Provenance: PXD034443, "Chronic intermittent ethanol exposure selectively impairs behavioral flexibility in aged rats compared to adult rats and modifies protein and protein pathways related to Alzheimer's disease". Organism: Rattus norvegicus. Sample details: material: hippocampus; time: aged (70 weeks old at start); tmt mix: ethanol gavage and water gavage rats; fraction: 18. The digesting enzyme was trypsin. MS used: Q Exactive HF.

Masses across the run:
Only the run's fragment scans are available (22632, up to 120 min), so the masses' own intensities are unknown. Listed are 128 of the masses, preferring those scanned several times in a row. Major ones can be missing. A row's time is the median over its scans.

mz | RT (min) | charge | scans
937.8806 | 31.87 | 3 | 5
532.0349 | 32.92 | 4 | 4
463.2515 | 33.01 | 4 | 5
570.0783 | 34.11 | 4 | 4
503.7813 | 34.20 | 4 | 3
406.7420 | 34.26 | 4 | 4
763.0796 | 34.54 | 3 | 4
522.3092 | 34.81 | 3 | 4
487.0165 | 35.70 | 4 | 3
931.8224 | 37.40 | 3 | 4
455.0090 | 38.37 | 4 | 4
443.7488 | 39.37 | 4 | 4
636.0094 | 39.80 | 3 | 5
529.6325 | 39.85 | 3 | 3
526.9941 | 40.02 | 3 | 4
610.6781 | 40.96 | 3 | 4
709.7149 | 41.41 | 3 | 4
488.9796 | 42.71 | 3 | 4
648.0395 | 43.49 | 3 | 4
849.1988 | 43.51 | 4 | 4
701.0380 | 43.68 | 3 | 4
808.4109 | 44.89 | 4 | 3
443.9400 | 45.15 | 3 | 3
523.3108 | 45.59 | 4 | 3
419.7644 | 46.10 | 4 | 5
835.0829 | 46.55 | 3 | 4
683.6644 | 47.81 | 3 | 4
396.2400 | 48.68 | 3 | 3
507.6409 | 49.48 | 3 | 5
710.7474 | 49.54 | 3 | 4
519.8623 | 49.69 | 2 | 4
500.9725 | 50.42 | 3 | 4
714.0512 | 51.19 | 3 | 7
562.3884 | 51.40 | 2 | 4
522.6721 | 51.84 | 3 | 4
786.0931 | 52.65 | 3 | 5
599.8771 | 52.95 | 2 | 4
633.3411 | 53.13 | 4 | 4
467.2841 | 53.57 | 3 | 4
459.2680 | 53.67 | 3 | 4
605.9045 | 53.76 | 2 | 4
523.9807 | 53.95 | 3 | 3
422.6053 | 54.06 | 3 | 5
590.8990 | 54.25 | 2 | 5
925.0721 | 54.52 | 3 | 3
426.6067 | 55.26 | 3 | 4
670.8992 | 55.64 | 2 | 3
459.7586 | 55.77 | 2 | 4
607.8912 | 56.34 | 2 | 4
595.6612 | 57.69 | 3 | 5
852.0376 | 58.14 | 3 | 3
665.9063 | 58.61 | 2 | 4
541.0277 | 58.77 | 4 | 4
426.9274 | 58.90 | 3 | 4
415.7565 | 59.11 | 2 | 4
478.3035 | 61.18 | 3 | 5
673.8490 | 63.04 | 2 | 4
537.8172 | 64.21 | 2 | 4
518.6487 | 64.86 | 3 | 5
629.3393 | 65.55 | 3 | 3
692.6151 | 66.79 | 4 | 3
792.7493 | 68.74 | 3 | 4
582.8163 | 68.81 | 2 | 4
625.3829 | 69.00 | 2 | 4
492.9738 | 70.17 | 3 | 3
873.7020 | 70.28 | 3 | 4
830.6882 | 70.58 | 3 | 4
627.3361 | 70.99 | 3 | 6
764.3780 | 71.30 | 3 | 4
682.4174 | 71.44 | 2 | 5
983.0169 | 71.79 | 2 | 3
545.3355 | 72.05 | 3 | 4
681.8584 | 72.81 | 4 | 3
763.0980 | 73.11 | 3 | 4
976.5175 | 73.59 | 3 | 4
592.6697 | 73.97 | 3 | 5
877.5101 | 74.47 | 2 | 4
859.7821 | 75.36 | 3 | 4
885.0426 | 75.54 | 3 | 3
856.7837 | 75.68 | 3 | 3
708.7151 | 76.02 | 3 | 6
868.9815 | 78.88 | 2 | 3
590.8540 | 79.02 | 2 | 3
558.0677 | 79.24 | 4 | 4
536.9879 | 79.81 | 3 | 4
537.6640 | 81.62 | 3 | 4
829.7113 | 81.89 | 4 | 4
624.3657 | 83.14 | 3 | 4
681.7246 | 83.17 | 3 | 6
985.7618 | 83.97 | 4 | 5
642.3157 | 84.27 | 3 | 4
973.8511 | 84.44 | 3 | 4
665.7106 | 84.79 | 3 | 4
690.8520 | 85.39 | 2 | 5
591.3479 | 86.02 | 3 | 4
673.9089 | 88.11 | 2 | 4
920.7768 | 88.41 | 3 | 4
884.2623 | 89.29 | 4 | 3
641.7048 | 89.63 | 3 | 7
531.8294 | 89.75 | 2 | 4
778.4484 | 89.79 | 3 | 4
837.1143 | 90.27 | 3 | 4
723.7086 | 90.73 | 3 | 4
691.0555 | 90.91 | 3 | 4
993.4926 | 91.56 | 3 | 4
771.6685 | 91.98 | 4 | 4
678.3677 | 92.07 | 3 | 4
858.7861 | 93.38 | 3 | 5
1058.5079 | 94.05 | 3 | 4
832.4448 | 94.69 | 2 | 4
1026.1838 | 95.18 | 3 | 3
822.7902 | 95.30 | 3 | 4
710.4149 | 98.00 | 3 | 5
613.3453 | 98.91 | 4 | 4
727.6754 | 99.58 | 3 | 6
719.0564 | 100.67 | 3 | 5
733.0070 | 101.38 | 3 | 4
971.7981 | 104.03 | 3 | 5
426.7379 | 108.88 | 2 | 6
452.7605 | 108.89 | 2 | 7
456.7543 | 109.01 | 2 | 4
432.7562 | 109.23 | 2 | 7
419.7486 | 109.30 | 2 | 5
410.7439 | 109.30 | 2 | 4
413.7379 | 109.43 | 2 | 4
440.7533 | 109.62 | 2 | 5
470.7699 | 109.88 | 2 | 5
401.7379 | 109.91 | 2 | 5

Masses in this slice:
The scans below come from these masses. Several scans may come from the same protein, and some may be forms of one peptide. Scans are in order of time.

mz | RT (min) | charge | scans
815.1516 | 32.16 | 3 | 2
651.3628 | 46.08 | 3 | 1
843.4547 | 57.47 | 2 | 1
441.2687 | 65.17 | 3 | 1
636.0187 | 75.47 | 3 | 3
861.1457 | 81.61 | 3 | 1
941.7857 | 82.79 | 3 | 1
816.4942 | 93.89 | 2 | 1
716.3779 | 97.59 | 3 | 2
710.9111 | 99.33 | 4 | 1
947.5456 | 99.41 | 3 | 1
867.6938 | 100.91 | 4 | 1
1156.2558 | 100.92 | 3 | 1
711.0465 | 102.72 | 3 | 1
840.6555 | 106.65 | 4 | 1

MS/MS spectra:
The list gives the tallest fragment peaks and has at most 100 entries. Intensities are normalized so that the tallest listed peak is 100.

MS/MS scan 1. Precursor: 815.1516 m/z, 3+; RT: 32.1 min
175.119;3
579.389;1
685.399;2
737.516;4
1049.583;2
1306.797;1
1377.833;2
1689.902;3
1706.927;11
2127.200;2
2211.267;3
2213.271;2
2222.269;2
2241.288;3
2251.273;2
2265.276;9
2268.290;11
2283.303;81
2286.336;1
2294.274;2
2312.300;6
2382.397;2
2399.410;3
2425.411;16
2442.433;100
Interpretation: (+304.21)-K(+304.21)PLGSGSAAPQRPIATQR [90%]
Peak assignments: [(175.119, "y1+"), (685.399, "y6+"), (1706.927, "y17+"), (737.516, "b1+"), (1306.797, "b8+"), (1377.833, "b9+"), (1049.583, "y9-NH3+"), (1689.902, "y17-NH3+")]

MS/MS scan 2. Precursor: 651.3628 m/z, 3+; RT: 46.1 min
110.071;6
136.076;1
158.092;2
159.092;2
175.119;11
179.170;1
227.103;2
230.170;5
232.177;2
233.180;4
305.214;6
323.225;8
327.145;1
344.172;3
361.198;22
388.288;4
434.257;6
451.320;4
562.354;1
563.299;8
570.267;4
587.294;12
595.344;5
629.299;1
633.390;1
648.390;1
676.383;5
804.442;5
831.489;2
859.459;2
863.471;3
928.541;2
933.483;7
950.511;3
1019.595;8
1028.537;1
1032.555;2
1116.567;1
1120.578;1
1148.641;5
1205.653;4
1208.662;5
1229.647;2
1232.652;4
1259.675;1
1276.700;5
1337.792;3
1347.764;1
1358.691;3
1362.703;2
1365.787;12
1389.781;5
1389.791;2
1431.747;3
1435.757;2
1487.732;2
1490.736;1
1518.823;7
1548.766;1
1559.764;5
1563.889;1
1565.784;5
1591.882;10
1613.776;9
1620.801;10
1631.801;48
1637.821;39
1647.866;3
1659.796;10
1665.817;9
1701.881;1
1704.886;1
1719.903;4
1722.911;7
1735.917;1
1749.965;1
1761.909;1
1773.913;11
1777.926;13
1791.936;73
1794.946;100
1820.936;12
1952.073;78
Interpretation: (+304.21)-EELQEK(+304.21)PEWR [99%]
Peak assignments: [(175.119, "y1+"), (361.198, "y2+"), (587.294, "y4+"), (1019.595, "y5+"), (1148.641, "y6+"), (1276.700, "y7+"), (1389.781, "y8+"), (1518.823, "y9+"), (434.257, "b1+"), (563.299, "b2+"), (676.383, "b3+"), (804.442, "b4+"), (933.483, "b5+"), (1365.787, "b6+"), (1591.882, "b8+"), (158.092, "y1-NH3+"), (344.172, "y2-NH3+"), (570.267, "y4-NH3+"), (1259.675, "y7-NH3+"), (648.390, "a3+"), (1337.792, "a6+"), (1563.889, "a8+"), (1952.073, "p+"), (159.092, "imm(W)"), (305.214, "intact tag")]

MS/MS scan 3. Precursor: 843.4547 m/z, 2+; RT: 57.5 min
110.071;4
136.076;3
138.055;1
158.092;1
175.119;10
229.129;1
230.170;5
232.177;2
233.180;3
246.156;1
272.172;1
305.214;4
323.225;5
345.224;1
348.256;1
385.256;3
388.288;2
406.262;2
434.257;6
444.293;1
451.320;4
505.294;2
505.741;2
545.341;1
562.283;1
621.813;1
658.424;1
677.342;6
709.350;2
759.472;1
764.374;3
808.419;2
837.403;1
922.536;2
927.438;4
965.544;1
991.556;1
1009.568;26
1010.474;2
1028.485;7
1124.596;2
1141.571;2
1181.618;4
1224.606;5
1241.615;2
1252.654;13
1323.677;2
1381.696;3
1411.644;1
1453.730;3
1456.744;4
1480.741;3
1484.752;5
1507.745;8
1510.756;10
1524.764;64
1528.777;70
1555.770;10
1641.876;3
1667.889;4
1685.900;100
Interpretation: (+304.21)-EAGDSYTLTVVAR [99%]
Peak assignments: [(175.119, "y1+"), (246.156, "y2+"), (345.224, "y3+"), (444.293, "y4+"), (545.341, "y5+"), (658.424, "y6+"), (759.472, "y7+"), (922.536, "y8+"), (1009.568, "y9+"), (1124.596, "y10+"), (1181.618, "y11+"), (1252.654, "y12+"), (434.257, "b1+"), (505.294, "b2+"), (677.342, "b4+"), (764.374, "b5+"), (927.438, "b6+"), (1028.485, "b7+"), (1141.571, "b8+"), (158.092, "y1-NH3+"), (229.129, "y2-NH3+"), (991.556, "y9-H2O+"), (1010.474, "b7-H2O+"), (1224.606, "b9-H2O+"), (1323.677, "b10-H2O+"), (406.262, "a1+"), (1685.900, "p+"), (136.076, "imm(Y)"), (305.214, "intact tag")]

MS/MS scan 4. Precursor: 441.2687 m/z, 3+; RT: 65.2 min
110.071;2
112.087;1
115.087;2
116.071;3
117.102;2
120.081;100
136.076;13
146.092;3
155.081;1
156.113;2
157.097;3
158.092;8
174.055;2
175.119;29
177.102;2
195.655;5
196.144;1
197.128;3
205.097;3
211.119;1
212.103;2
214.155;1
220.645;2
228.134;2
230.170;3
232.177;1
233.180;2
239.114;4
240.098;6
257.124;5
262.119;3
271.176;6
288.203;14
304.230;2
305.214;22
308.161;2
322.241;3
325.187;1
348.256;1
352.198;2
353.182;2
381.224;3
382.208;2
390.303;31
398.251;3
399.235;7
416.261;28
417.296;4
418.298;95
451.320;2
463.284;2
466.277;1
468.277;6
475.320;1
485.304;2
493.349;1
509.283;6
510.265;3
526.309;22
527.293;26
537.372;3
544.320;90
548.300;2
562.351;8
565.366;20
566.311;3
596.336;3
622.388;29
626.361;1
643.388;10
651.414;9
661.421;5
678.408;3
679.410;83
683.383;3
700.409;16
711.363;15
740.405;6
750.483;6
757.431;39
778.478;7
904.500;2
Interpretation: (+304.21)-IFGGVQQLR [99%]
Peak assignments: [(175.119, "y1+"), (288.203, "y2+"), (416.261, "y3+"), (544.320, "y4+"), (643.388, "y5+"), (700.409, "y6+"), (757.431, "y7+"), (904.500, "y8+"), (418.298, "b1+"), (565.366, "b2+"), (622.388, "b3+"), (679.410, "b4+"), (778.478, "b5+"), (158.092, "y1-NH3+"), (271.176, "y2-NH3+"), (398.251, "y3-H2O+"), (399.235, "y3-NH3+"), (526.309, "y4-H2O+"), (527.293, "y4-NH3+"), (626.361, "y5-NH3+"), (683.383, "y6-NH3+"), (740.405, "y7-NH3+"), (390.303, "a1+"), (537.372, "a2+"), (651.414, "a4+"), (750.483, "a5+"), (157.097, "internal GV"), (177.102, "internal FG-CO"), (205.097, "internal FG"), (228.134, "internal VQ"), (257.124, "internal QQ"), (262.119, "internal FGG"), (112.087, "imm(R-NH3)"), (120.081, "imm(F)"), (305.214, "intact tag")]

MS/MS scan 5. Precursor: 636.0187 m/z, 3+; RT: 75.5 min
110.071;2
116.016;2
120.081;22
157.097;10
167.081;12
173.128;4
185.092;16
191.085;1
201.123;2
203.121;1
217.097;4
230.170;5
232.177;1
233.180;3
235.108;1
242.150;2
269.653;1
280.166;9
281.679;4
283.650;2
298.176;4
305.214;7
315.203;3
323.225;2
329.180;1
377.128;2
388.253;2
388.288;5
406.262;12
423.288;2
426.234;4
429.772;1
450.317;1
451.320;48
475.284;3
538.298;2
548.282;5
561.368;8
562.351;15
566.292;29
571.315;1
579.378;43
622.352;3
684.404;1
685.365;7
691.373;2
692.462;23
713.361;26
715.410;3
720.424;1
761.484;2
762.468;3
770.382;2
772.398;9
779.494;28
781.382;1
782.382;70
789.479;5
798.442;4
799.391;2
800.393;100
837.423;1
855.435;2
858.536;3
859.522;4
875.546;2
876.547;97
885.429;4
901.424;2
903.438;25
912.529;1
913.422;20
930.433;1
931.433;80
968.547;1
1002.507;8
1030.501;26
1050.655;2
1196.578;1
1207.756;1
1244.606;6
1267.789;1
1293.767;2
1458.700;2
Interpretation: (+304.21)-TC(+57.02)FSMVPSLQK(+304.21) [99%]
Peak assignments: [(451.320, "y1+"), (579.378, "y2+"), (692.462, "y3+"), (779.494, "y4+"), (876.547, "y5+"), (406.262, "b1+"), (566.292, "b2+"), (713.361, "b3+"), (800.393, "b4+"), (931.433, "b5+"), (1030.501, "b6+"), (561.368, "y2-H2O+"), (562.351, "y2-NH3+"), (281.679, "y2-NH3++"), (761.484, "y4-H2O+"), (762.468, "y4-NH3+"), (858.536, "y5-H2O+"), (859.522, "y5-NH3+"), (429.772, "y5-H2O++"), (548.282, "b2-H2O+"), (782.382, "b4-H2O+"), (913.422, "b5-H2O+"), (1196.578, "b8-H2O+"), (538.298, "a2+"), (685.365, "a3+"), (772.398, "a4+"), (903.438, "a5+"), (1002.507, "a6+"), (157.097, "internal PS-CO"), (167.081, "internal PS-H2O"), (173.128, "internal SL-CO"), (185.092, "internal PS"), (201.123, "internal SL"), (217.097, "internal FS-H2O"), (235.108, "internal FS"), (242.150, "internal LQ"), (280.166, "internal PSL-H2O"), (298.176, "internal PSL"), (329.180, "internal SLQ"), (426.234, "internal PSLQ"), (120.081, "imm(F)"), (305.214, "intact tag")]

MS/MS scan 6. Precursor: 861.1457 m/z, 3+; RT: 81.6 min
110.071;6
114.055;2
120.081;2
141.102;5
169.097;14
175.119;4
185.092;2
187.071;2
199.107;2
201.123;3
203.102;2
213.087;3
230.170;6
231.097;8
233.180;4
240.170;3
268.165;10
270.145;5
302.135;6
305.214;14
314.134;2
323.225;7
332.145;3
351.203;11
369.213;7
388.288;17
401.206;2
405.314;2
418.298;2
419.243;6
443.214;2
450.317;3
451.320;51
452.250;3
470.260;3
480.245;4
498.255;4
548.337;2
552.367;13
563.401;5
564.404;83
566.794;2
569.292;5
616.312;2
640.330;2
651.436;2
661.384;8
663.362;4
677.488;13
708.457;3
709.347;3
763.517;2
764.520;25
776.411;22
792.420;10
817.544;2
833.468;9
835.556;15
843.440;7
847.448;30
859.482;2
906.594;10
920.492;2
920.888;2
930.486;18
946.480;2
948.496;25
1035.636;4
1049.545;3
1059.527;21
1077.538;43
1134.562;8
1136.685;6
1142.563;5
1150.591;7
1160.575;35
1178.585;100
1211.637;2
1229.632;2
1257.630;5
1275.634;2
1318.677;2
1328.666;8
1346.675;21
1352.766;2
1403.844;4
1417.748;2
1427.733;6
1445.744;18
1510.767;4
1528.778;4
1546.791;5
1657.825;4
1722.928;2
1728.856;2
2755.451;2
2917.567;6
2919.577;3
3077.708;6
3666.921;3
Interpretation: (+42.01)-ADK(+304.21)DATETPAVTEAASILK(+304.21) [99%]
Peak assignments: [(451.320, "y1+"), (564.404, "y2+"), (677.488, "y3+"), (764.520, "y4+"), (835.556, "y5+"), (906.594, "y6+"), (1035.636, "y7+"), (1136.685, "y8+"), (1403.844, "y11+"), (114.055, "b1+"), (661.384, "b3+"), (776.411, "b4+"), (847.448, "b5+"), (948.496, "b6+"), (1077.538, "b7+"), (1178.585, "b8+"), (1275.634, "b9+"), (1346.675, "b10+"), (1445.744, "b11+"), (1546.791, "b12+"), (817.544, "y5-H2O+"), (859.482, "y14-NH3++"), (930.486, "b6-H2O+"), (1059.527, "b7-H2O+"), (1160.575, "b8-H2O+"), (1257.630, "b9-H2O+"), (1328.666, "b10-H2O+"), (1427.733, "b11-H2O+"), (1528.778, "b12-H2O+"), (1657.825, "b13-H2O+"), (1728.856, "b14-H2O+"), (1049.545, "a7+"), (1150.591, "a8+"), (1318.677, "a10+"), (1417.748, "a11+"), (141.102, "internal PA-CO"), (169.097, "internal PA"), (187.071, "internal DA"), (199.107, "internal TP"), (201.123, "internal VT"), (203.102, "internal TE-CO"), (213.087, "internal TE-H2O"), (231.097, "internal TE"), (268.165, "internal PAV"), (270.145, "internal TPA"), (302.135, "internal ATE"), (314.134, "internal TET-H2O"), (332.145, "internal TET"), (369.213, "internal TPAV"), (401.206, "internal AVTE"), (498.255, "internal PAVTE"), (548.337, "internal DK(+304.21)"), (569.292, "internal PAVTEA"), (663.362, "internal DK(+304.21)D"), (305.214, "intact tag")]

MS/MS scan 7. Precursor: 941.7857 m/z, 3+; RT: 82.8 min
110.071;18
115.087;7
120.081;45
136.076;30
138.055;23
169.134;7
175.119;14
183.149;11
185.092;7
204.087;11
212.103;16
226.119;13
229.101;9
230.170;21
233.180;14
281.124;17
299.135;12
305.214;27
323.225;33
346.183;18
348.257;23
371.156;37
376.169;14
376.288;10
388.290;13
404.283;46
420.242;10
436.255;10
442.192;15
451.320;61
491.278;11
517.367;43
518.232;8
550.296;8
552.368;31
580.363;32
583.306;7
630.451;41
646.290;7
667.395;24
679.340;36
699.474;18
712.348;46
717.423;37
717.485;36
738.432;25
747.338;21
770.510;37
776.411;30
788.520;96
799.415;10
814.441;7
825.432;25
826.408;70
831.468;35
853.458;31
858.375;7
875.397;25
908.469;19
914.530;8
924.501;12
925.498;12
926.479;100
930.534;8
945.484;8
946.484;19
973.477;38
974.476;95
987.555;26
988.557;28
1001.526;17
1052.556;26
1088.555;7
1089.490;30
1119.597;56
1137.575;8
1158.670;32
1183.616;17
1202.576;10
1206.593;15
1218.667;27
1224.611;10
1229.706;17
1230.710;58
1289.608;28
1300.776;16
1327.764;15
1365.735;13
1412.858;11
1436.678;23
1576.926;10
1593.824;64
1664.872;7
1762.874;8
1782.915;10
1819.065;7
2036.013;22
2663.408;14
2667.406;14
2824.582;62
Interpretation: (+304.21)-DYEITPNSYFSLDVQTQGDGNR [99%]
Peak assignments: [(175.119, "y1+"), (346.183, "y3+"), (518.232, "y5+"), (646.290, "y6+"), (747.338, "y7+"), (875.397, "y8+"), (1089.490, "y10+"), (1202.576, "y11+"), (1289.608, "y12+"), (1436.678, "y13+"), (420.242, "b1+"), (583.306, "b2+"), (712.348, "b3+"), (825.432, "b4+"), (926.479, "b5+"), (1137.575, "b7+"), (1224.611, "b8+"), (858.375, "y8-NH3+"), (908.469, "b5-H2O+"), (1206.593, "b8-H2O+"), (281.124, "internal PNS-H2O"), (299.135, "internal PNS"), (120.081, "imm(F)"), (136.076, "imm(Y)"), (305.214, "intact tag")]

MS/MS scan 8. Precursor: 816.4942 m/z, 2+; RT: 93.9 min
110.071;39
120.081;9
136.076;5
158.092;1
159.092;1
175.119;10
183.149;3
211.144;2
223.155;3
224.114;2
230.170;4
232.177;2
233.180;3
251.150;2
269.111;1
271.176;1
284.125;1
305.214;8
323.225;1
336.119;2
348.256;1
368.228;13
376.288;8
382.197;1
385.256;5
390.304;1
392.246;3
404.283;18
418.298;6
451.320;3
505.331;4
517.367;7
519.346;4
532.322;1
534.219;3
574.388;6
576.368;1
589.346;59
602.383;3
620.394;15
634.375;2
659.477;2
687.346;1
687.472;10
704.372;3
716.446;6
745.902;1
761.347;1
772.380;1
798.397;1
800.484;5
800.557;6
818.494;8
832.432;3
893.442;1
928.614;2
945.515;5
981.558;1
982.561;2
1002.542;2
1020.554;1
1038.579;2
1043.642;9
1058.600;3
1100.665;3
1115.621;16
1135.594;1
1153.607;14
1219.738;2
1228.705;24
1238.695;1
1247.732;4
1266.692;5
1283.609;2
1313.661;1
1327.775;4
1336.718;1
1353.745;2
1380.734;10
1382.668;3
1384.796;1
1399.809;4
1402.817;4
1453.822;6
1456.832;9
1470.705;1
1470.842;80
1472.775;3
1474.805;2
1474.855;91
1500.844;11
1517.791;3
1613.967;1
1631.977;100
Interpretation: (+304.21)-VIGILQDGFPIR [99%]
Peak assignments: [(175.119, "y1+"), (385.256, "y3+"), (532.322, "y4+"), (589.346, "y5+"), (704.372, "y6+"), (832.432, "y7+"), (945.515, "y8+"), (1058.600, "y9+"), (1115.621, "y10+"), (1228.705, "y11+"), (404.283, "b1+"), (517.367, "b2+"), (574.388, "b3+"), (687.472, "b4+"), (800.557, "b5+"), (928.614, "b6+"), (1043.642, "b7+"), (1100.665, "b8+"), (1247.732, "b9+"), (158.092, "y1-NH3+"), (271.176, "y2-NH3+"), (368.228, "y3-NH3+"), (687.346, "y6-NH3+"), (376.288, "a1+"), (659.477, "a4+"), (1219.738, "a9+"), (1631.977, "p+"), (120.081, "imm(F)"), (305.214, "intact tag")]

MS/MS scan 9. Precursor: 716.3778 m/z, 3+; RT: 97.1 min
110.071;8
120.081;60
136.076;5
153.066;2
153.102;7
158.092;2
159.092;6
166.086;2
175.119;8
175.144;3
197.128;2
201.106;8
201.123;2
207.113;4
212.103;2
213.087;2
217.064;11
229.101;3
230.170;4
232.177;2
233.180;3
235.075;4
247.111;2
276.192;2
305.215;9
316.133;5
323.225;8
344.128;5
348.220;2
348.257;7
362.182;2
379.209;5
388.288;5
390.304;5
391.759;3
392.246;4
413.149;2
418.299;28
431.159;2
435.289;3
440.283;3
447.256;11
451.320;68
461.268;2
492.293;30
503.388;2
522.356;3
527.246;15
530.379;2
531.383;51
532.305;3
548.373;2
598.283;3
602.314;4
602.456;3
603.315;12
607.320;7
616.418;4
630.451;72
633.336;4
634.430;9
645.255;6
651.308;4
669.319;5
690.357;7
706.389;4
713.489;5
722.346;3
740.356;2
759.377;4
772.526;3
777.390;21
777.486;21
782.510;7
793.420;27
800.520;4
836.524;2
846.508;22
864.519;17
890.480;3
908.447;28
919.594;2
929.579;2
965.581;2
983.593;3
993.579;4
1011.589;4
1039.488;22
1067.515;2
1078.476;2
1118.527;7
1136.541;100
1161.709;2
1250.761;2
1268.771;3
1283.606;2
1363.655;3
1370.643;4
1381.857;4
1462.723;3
Interpretation: (+304.21)-IIVM(+15.99)SFPMDSVDIGFR [99%]
Peak assignments: [(175.119, "y1+"), (379.209, "y3+"), (492.293, "y4+"), (607.320, "y5+"), (706.389, "y6+"), (793.420, "y7+"), (908.447, "y8+"), (1039.488, "y9+"), (1136.541, "y10+"), (1283.606, "y11+"), (1370.643, "y12+"), (418.299, "b1+"), (531.383, "b2+"), (630.451, "b3+"), (777.486, "b4+"), (864.519, "b5+"), (1011.589, "b6+"), (158.092, "y1-NH3+"), (362.182, "y3-NH3+"), (1118.527, "y10-H2O+"), (713.489, "b4-CH4SO+"), (800.520, "b5-CH4SO+"), (846.508, "b5-H2O+"), (993.579, "b6-H2O+"), (390.304, "a1+"), (503.388, "a2+"), (602.456, "a3+"), (836.524, "a5+"), (983.593, "a6+"), (201.106, "internal PM-CO"), (217.064, "internal M(+15.99)S-H2O"), (229.101, "internal PM"), (235.075, "internal M(+15.99)S"), (247.111, "internal VM(+15.99)"), (344.128, "internal PMD"), (431.159, "internal PMDS"), (645.255, "internal PMDSVD"), (120.081, "imm(F)"), (305.215, "intact tag")]

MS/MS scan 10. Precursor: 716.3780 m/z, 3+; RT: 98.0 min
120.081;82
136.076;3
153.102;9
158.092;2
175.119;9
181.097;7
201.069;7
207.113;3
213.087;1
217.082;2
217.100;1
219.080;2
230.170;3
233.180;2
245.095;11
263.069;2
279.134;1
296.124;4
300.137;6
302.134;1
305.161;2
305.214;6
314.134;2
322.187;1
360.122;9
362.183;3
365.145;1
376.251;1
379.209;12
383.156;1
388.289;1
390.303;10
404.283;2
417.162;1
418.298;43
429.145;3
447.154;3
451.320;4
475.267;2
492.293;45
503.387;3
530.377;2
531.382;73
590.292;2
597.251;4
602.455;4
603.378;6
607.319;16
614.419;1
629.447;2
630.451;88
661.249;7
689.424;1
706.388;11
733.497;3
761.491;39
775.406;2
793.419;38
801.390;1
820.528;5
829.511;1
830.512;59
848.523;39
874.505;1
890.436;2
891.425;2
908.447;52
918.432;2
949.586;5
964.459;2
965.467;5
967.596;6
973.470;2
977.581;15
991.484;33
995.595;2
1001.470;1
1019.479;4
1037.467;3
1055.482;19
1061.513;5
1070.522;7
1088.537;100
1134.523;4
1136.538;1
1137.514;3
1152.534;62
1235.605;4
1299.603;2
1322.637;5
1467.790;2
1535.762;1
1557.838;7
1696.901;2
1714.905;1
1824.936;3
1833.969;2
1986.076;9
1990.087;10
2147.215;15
The same precursor as scan 9. A modification may sit on another residue here, which would move the fragments between the two sites. Shared peaks include that scan's b3+, y1+, y3+, y4+, y5+, y6+, y7+ and y8+.
Interpretation: (+304.21)-IIVMSFPM(+15.99)DSVDIGFR [99%]
Peak assignments: [(175.119, "y1+"), (322.187, "y2+"), (379.209, "y3+"), (492.293, "y4+"), (607.319, "y5+"), (706.388, "y6+"), (793.419, "y7+"), (908.447, "y8+"), (1055.482, "y9+"), (1152.534, "y10+"), (1299.603, "y11+"), (418.298, "b1+"), (531.382, "b2+"), (630.451, "b3+"), (761.491, "b4+"), (848.523, "b5+"), (995.595, "b6+"), (158.092, "y1-NH3+"), (305.161, "y2-NH3+"), (362.183, "y3-NH3+"), (475.267, "y4-NH3+"), (590.292, "y5-NH3+"), (775.406, "y7-H2O+"), (890.436, "y8-H2O+"), (891.425, "y8-NH3+"), (991.484, "y9-CH4SO+"), (1037.467, "y9-H2O+"), (1088.537, "y10-CH4SO+"), (1134.523, "y10-H2O+"), (1235.605, "y11-CH4SO+"), (1322.637, "y12-CH4SO+"), (830.512, "b5-H2O+"), (977.581, "b6-H2O+"), (390.303, "a1+"), (503.387, "a2+"), (602.455, "a3+"), (733.497, "a4+"), (820.528, "a5+"), (967.596, "a6+"), (201.069, "internal MS-H2O"), (217.100, "internal PM(+15.99)-CO"), (219.080, "internal MS"), (245.095, "internal PM(+15.99)"), (263.069, "internal M(+15.99)D"), (302.134, "internal DSV"), (360.122, "internal PM(+15.99)D"), (417.162, "internal DSVD"), (447.154, "internal PM(+15.99)DS"), (661.249, "internal PM(+15.99)DSVD"), (120.081, "imm(F)"), (305.214, "intact tag")]

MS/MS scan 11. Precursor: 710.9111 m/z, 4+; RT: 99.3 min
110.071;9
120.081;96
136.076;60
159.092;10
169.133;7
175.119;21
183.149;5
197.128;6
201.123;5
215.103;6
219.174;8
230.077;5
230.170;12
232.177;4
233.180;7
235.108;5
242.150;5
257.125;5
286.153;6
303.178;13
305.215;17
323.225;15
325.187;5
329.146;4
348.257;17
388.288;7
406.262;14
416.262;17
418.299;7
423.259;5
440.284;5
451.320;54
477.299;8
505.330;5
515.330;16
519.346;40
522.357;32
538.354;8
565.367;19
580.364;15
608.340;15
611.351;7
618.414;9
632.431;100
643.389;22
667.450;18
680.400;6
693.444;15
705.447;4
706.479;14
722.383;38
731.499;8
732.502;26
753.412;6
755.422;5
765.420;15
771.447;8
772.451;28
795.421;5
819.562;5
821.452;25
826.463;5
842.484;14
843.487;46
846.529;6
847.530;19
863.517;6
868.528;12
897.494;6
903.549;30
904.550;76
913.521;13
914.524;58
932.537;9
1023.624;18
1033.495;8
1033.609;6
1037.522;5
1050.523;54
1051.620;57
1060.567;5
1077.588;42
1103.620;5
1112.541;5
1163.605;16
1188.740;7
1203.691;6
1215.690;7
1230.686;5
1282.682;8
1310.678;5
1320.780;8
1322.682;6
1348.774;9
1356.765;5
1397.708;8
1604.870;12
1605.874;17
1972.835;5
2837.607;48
Interpretation: (+304.21)-SLLSSASATVATVGQGISNVIEK(+304.21) [90%]
Peak assignments: [(451.320, "y1+"), (580.364, "y2+"), (693.444, "y3+"), (1348.774, "y10+"), (505.330, "b2+"), (618.414, "b3+"), (705.447, "b4+"), (863.517, "b6+"), (932.537, "b7-H2O+"), (1203.691, "b10-H2O+"), (305.215, "intact tag")]
Looks chimeric with: (+304.21)-TLLVDGFYAAQQVLQR (3+), giving y1+ 175.119, y2+ 303.178, y3+ 416.262, y4+ 515.330, b2+ 519.346, b3+ 632.431, y5+ 643.389, b4+ 731.499, y6+ 771.447, y7+ 842.484, b5+ 846.529, b6+ 903.549, y8+ 913.521

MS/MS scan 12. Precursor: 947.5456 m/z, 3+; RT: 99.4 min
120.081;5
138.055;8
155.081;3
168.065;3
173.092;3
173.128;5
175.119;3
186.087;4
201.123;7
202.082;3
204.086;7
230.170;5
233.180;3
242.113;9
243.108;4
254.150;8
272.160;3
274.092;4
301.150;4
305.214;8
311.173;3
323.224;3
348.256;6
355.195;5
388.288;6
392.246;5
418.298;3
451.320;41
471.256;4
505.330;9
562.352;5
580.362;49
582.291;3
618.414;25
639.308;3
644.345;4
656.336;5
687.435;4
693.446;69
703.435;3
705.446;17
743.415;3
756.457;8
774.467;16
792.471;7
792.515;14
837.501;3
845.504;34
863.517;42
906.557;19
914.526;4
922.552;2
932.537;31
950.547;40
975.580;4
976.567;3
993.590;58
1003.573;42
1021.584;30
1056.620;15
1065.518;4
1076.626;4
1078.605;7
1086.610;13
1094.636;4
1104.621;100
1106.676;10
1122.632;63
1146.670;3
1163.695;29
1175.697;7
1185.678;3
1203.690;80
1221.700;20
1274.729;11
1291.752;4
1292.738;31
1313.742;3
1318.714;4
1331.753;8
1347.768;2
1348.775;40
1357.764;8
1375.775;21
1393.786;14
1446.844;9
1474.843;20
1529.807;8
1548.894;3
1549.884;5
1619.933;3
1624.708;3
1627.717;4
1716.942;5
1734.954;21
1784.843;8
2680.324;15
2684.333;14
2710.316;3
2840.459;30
The same neutral mass as scan 11, at another charge and at about the same time. The peaks in common include that scan's b2+, b3+, b4+, b6+, y1+, y2+, y3+ and y10+.
Interpretation: (+304.21)-SLLSSASATVATVGQGISNVIEK(+304.21) [99%]
Peak assignments: [(451.320, "y1+"), (580.362, "y2+"), (693.446, "y3+"), (792.515, "y4+"), (906.557, "y5+"), (993.590, "y6+"), (1106.676, "y7+"), (1163.695, "y8+"), (1291.752, "y9+"), (1348.775, "y10+"), (1548.894, "y12+"), (1619.933, "y13+"), (392.246, "b1+"), (505.330, "b2+"), (618.414, "b3+"), (705.446, "b4+"), (792.471, "b5+"), (863.517, "b6+"), (950.547, "b7+"), (1021.584, "b8+"), (1122.632, "b9+"), (1221.700, "b10+"), (1292.738, "b11+"), (1393.786, "b12+"), (1549.884, "b14+"), (1734.954, "b16+"), (562.352, "y2-H2O+"), (975.580, "y6-H2O+"), (976.567, "y6-NH3+"), (1146.670, "y8-NH3+"), (1331.753, "y10-NH3+"), (687.435, "b4-H2O+"), (774.467, "b5-H2O+"), (845.504, "b6-H2O+"), (932.537, "b7-H2O+"), (1003.573, "b8-H2O+"), (1104.621, "b9-H2O+"), (1203.690, "b10-H2O+"), (1274.729, "b11-H2O+"), (1375.775, "b12-H2O+"), (1474.843, "b13-H2O+"), (1716.942, "b16-H2O+"), (922.552, "a7+"), (1094.636, "a9+"), (155.081, "internal AT-H2O"), (173.092, "internal AT"), (173.128, "internal LS-CO"), (186.087, "internal GQ"), (201.123, "internal LS"), (202.082, "internal SN"), (243.108, "internal GQG"), (254.150, "internal ATV-H2O"), (272.160, "internal ATV"), (301.150, "internal SNV"), (305.214, "intact tag")]

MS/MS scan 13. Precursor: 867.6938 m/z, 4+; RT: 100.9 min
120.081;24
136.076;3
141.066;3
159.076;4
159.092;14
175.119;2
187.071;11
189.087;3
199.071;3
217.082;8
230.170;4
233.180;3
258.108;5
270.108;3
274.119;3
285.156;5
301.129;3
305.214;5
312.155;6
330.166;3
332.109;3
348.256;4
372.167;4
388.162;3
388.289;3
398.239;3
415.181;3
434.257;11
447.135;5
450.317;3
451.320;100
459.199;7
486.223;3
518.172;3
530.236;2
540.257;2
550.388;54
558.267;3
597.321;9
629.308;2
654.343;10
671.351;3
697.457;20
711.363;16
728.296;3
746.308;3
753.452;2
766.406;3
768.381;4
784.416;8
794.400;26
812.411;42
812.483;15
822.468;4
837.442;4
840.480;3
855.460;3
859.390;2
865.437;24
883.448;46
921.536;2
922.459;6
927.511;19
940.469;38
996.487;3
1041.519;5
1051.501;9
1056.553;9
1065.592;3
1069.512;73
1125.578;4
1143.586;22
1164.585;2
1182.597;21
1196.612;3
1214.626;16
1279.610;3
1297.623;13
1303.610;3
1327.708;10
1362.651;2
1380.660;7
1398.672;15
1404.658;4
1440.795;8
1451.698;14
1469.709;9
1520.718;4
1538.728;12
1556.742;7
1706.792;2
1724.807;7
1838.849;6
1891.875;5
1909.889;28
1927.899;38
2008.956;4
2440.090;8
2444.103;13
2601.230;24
Interpretation: (+304.21)-EYGGTAGELDTASWNAVLLASEDDFVK(+304.21) as its M+1 isotope [99%]
Peak assignments: [(451.320, "y1+"), (550.388, "y2+"), (697.457, "y3+"), (812.483, "y4+"), (927.511, "y5+"), (1056.553, "y6+"), (1143.586, "y7+"), (1214.626, "y8+"), (1327.708, "y9+"), (1440.795, "y10+"), (434.257, "b1+"), (597.321, "b2+"), (654.343, "b3+"), (711.363, "b4+"), (812.411, "b5+"), (883.448, "b6+"), (940.469, "b7+"), (1069.512, "b8+"), (1182.597, "b9+"), (1297.623, "b10+"), (1398.672, "b11+"), (1469.709, "b12+"), (1556.742, "b13+"), (1927.899, "b16+"), (1125.578, "y7-H2O+"), (1196.612, "y8-H2O+"), (794.400, "b5-H2O+"), (865.437, "b6-H2O+"), (922.459, "b7-H2O+"), (1051.501, "b8-H2O+"), (1164.585, "b9-H2O+"), (1279.610, "b10-H2O+"), (1380.660, "b11-H2O+"), (1451.698, "b12-H2O+"), (1538.728, "b13-H2O+"), (1724.807, "b14-H2O+"), (1838.849, "b15-H2O+"), (1909.889, "b16-H2O+"), (2008.956, "b17-H2O+"), (784.416, "a5+"), (1041.519, "a8+"), (141.066, "internal GT-H2O"), (159.076, "internal GT"), (187.071, "internal GE"), (189.087, "internal DT-CO"), (199.071, "internal DT-H2O"), (217.082, "internal DT"), (258.108, "internal AGE"), (274.119, "internal SW"), (285.156, "internal NAV"), (301.129, "internal WN"), (312.155, "internal LDT-H2O"), (330.166, "internal LDT"), (332.109, "internal SED"), (372.167, "internal WNA"), (388.162, "internal SWN"), (398.239, "internal NAVL"), (415.181, "internal GELD"), (447.135, "internal SEDD"), (459.199, "internal ASWN"), (120.081, "imm(F)"), (136.076, "imm(Y)"), (159.092, "imm(W)"), (305.214, "intact tag")]

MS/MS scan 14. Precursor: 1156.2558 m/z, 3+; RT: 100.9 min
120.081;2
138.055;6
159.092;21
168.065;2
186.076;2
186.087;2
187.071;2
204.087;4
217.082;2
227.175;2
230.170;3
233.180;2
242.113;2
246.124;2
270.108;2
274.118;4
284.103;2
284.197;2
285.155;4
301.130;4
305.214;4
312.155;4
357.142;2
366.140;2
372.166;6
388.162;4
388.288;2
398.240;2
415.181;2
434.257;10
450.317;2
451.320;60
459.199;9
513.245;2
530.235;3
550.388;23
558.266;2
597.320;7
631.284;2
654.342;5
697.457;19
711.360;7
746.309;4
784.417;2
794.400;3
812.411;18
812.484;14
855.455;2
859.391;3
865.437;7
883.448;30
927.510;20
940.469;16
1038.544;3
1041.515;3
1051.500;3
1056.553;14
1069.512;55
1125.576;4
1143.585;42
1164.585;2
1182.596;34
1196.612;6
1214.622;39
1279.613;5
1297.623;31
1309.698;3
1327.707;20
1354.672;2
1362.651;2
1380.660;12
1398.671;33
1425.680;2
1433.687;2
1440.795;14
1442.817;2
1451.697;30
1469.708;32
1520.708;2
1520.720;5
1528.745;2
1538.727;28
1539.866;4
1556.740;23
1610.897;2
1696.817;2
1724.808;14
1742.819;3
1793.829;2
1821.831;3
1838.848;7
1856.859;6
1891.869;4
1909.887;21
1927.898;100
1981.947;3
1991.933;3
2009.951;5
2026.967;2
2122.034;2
Interpretation: (+304.21)-EYGGTAGELDTASWNAVLLASEDDFVK(+304.21) [99%]
Peak assignments: [(451.320, "y1+"), (550.388, "y2+"), (697.457, "y3+"), (812.484, "y4+"), (927.510, "y5+"), (1056.553, "y6+"), (1143.585, "y7+"), (1214.622, "y8+"), (1327.707, "y9+"), (1440.795, "y10+"), (1539.866, "y11+"), (1610.897, "y12+"), (434.257, "b1+"), (597.320, "b2+"), (654.342, "b3+"), (711.360, "b4+"), (812.411, "b5+"), (883.448, "b6+"), (940.469, "b7+"), (1069.512, "b8+"), (1182.596, "b9+"), (1297.623, "b10+"), (1398.671, "b11+"), (1469.708, "b12+"), (1556.740, "b13+"), (1742.819, "b14+"), (1856.859, "b15+"), (1927.898, "b16+"), (2026.967, "b17+"), (1038.544, "y6-H2O+"), (1125.576, "y7-H2O+"), (1196.612, "y8-H2O+"), (1309.698, "y9-H2O+"), (794.400, "b5-H2O+"), (865.437, "b6-H2O+"), (1051.500, "b8-H2O+"), (1164.585, "b9-H2O+"), (1279.613, "b10-H2O+"), (1380.660, "b11-H2O+"), (1451.697, "b12-H2O+"), (1538.727, "b13-H2O+"), (1724.808, "b14-H2O+"), (1838.848, "b15-H2O+"), (1909.887, "b16-H2O+"), (2009.951, "b17-NH3+"), (2122.034, "b18-H2O+"), (784.417, "a5+"), (855.455, "a6+"), (1041.515, "a8+"), (1528.745, "a13+"), (186.087, "internal NA"), (187.071, "internal GE"), (217.082, "internal DT"), (227.175, "internal LL"), (246.124, "internal SW-CO"), (274.118, "internal SW"), (284.197, "internal AVL"), (285.155, "internal NAV"), (301.130, "internal WN"), (372.166, "internal WNA"), (388.162, "internal SWN"), (398.240, "internal NAVL"), (415.181, "internal GELD"), (459.199, "internal ASWN"), (120.081, "imm(F)"), (159.092, "imm(W)"), (305.214, "intact tag")]

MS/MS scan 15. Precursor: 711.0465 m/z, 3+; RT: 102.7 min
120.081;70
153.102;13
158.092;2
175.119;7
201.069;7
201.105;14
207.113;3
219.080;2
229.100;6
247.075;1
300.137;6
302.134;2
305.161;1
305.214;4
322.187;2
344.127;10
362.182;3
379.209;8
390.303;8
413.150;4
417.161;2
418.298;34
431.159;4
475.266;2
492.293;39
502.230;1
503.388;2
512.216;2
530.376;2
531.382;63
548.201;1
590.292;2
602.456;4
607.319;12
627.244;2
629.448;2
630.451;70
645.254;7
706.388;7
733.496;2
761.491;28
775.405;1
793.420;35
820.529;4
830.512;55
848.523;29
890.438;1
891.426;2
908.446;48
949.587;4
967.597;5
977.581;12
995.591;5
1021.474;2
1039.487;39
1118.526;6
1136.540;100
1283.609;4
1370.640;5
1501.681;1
Relative to scan 9, this peptide measures about 15.99 Da lighter. Shared peaks include scan 9's y5+, y6+, y7+, y8+, y9+, y10+, y11+ and y12+. Moved by the same mass: scan 9's b4+ to 761.491, b5+ to 848.523, b6+ to 995.591.
Interpretation: (+304.21)-IIVMSFPMDSVDIGFR [99%]
Peak assignments: [(175.119, "y1+"), (322.187, "y2+"), (379.209, "y3+"), (492.293, "y4+"), (607.319, "y5+"), (706.388, "y6+"), (793.420, "y7+"), (908.446, "y8+"), (1039.487, "y9+"), (1136.540, "y10+"), (1283.609, "y11+"), (1370.640, "y12+"), (1501.681, "y13+"), (418.298, "b1+"), (531.382, "b2+"), (630.451, "b3+"), (761.491, "b4+"), (848.523, "b5+"), (995.591, "b6+"), (158.092, "y1-NH3+"), (305.161, "y2-NH3+"), (362.182, "y3-NH3+"), (475.266, "y4-NH3+"), (590.292, "y5-NH3+"), (775.405, "y7-H2O+"), (890.438, "y8-H2O+"), (891.426, "y8-NH3+"), (1021.474, "y9-H2O+"), (1118.526, "y10-H2O+"), (830.512, "b5-H2O+"), (977.581, "b6-H2O+"), (390.303, "a1+"), (503.388, "a2+"), (602.456, "a3+"), (733.496, "a4+"), (820.529, "a5+"), (967.597, "a6+"), (201.069, "internal MS-H2O"), (201.105, "internal PM-CO"), (219.080, "internal MS"), (229.100, "internal PM"), (247.075, "internal MD"), (302.134, "internal DSV"), (344.127, "internal PMD"), (417.161, "internal DSVD"), (431.159, "internal PMDS"), (645.254, "internal PMDSVD"), (120.081, "imm(F)"), (305.214, "intact tag")]

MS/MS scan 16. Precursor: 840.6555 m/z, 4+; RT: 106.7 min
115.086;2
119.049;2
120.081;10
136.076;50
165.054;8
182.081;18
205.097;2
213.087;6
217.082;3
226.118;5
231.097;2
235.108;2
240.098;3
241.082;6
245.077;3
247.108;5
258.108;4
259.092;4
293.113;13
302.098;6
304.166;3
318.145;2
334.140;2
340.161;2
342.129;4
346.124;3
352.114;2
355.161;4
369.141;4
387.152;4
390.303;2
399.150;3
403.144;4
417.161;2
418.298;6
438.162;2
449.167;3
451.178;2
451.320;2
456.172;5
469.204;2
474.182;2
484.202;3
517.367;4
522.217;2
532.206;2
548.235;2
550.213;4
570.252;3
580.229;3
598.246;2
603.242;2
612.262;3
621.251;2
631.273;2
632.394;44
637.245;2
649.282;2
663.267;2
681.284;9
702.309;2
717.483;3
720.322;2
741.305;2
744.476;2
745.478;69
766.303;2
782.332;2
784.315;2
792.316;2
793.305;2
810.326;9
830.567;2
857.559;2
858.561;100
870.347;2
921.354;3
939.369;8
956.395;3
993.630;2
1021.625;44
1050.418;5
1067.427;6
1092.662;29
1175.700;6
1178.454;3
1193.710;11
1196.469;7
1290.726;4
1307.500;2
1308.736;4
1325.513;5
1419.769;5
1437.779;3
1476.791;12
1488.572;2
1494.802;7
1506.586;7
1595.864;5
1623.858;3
Interpretation: (+304.21)-IVDILYATDEGFVIPDEGGPQEEQEEY [99%]
Peak assignments: [(182.081, "y1+"), (1506.586, "y13+"), (418.298, "b1+"), (517.367, "b2+"), (632.394, "b3+"), (745.478, "b4+"), (858.561, "b5+"), (1021.625, "b6+"), (1092.662, "b7+"), (1193.710, "b8+"), (1308.736, "b9+"), (1437.779, "b10+"), (1494.802, "b11+"), (293.113, "y2-H2O+"), (550.213, "y4-H2O+"), (1488.572, "y13-H2O+"), (1175.700, "b8-H2O+"), (1290.726, "b9-H2O+"), (1419.769, "b10-H2O+"), (1476.791, "b11-H2O+"), (1623.858, "b12-H2O+"), (390.303, "a1+"), (717.483, "a4+"), (830.567, "a5+"), (993.630, "a6+"), (205.097, "internal GF"), (213.087, "internal PD"), (217.082, "internal TD"), (226.118, "internal PQ"), (231.097, "internal EE-CO"), (235.108, "internal YA"), (240.098, "internal QE-H2O"), (241.082, "internal EE-H2O"), (245.077, "internal DE"), (258.108, "internal QE"), (259.092, "internal EE"), (302.098, "internal DEG"), (304.166, "internal GFV"), (334.140, "internal EGF"), (340.161, "internal GGPQ"), (342.129, "internal PDE"), (346.124, "internal TDE"), (355.161, "internal PQE"), (369.141, "internal QEE-H2O"), (387.152, "internal QEE"), (399.150, "internal PDEG"), (403.144, "internal TDEG"), (417.161, "internal ATDE"), (449.167, "internal DEGF"), (456.172, "internal PDEGG"), (484.202, "internal PQEE"), (612.262, "internal PQEEQ"), (741.305, "internal PQEEQE"), (120.081, "imm(F)"), (136.076, "imm(Y)")]

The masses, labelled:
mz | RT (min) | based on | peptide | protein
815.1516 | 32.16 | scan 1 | (+304.21)-K(+304.21)PLGSGSAAPQRPIATQR | Mapre1
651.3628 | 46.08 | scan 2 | (+304.21)-EELQEK(+304.21)PEWR | Ttpal
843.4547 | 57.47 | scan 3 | (+304.21)-EAGDSYTLTVVAR | Pcdh10
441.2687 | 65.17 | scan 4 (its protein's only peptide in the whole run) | (+304.21)-IFGGVQQLR | Cacna2d2 (rests on one peptide)
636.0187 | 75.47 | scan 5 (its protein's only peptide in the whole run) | (+304.21)-TC(+57.02)FSMVPSLQK(+304.21) | Isoc2a (rests on one peptide)
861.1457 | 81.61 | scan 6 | (+42.01)-ADK(+304.21)DATETPAVTEAASILK(+304.21) | Fam114a2
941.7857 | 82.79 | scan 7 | (+304.21)-DYEITPNSYFSLDVQTQGDGNR | Pcdh10
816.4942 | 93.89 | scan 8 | (+304.21)-VIGILQDGFPIR | Ttpal
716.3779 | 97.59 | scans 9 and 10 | (+304.21)-IIVMSFPM(+15.99)DSVDIGFR | Dnajc6
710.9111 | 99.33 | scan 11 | (+304.21)-SLLSSASATVATVGQGISNVIEK(+304.21) | Fam114a2
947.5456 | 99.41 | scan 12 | (+304.21)-SLLSSASATVATVGQGISNVIEK(+304.21) | Fam114a2
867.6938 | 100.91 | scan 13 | (+304.21)-EYGGTAGELDTASWNAVLLASEDDFVK(+304.21) as its M+1 isotope | Ttpal
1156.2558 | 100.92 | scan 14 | (+304.21)-EYGGTAGELDTASWNAVLLASEDDFVK(+304.21) | Ttpal
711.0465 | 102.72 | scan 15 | (+304.21)-IIVMSFPMDSVDIGFR | Dnajc6
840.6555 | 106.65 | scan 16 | (+304.21)-IVDILYATDEGFVIPDEGGPQEEQEEY | Mapre1

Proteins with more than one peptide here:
- Scans 1 and 16: 2 peptides of Microtubule-associated protein RP/EB family member 1 (Mapre1, Q66HR2). These scans cover residues 151-168 and 242-268 of its 268 residues.
- Scans 2, 8, 13 and 14: 3 peptides of Similar to 3110080A02Rik protein (Predicted) (Ttpal, A6JX39). These scans cover residues 46-55, 209-220 and 274-300 of its 343 residues.
- Scans 3 and 7: 2 peptides of Protocadherin 10 (Pcdh10, D3ZRX7). These scans cover residues 158-179 and 424-436 of its 1088 residues.
- Scans 6, 11 and 12: 2 peptides of Family with sequence similarity 114, member A2 (Fam114a2, A0ABK0LAK6). These scans cover residues 10-28 and 90-112 of its 499 residues.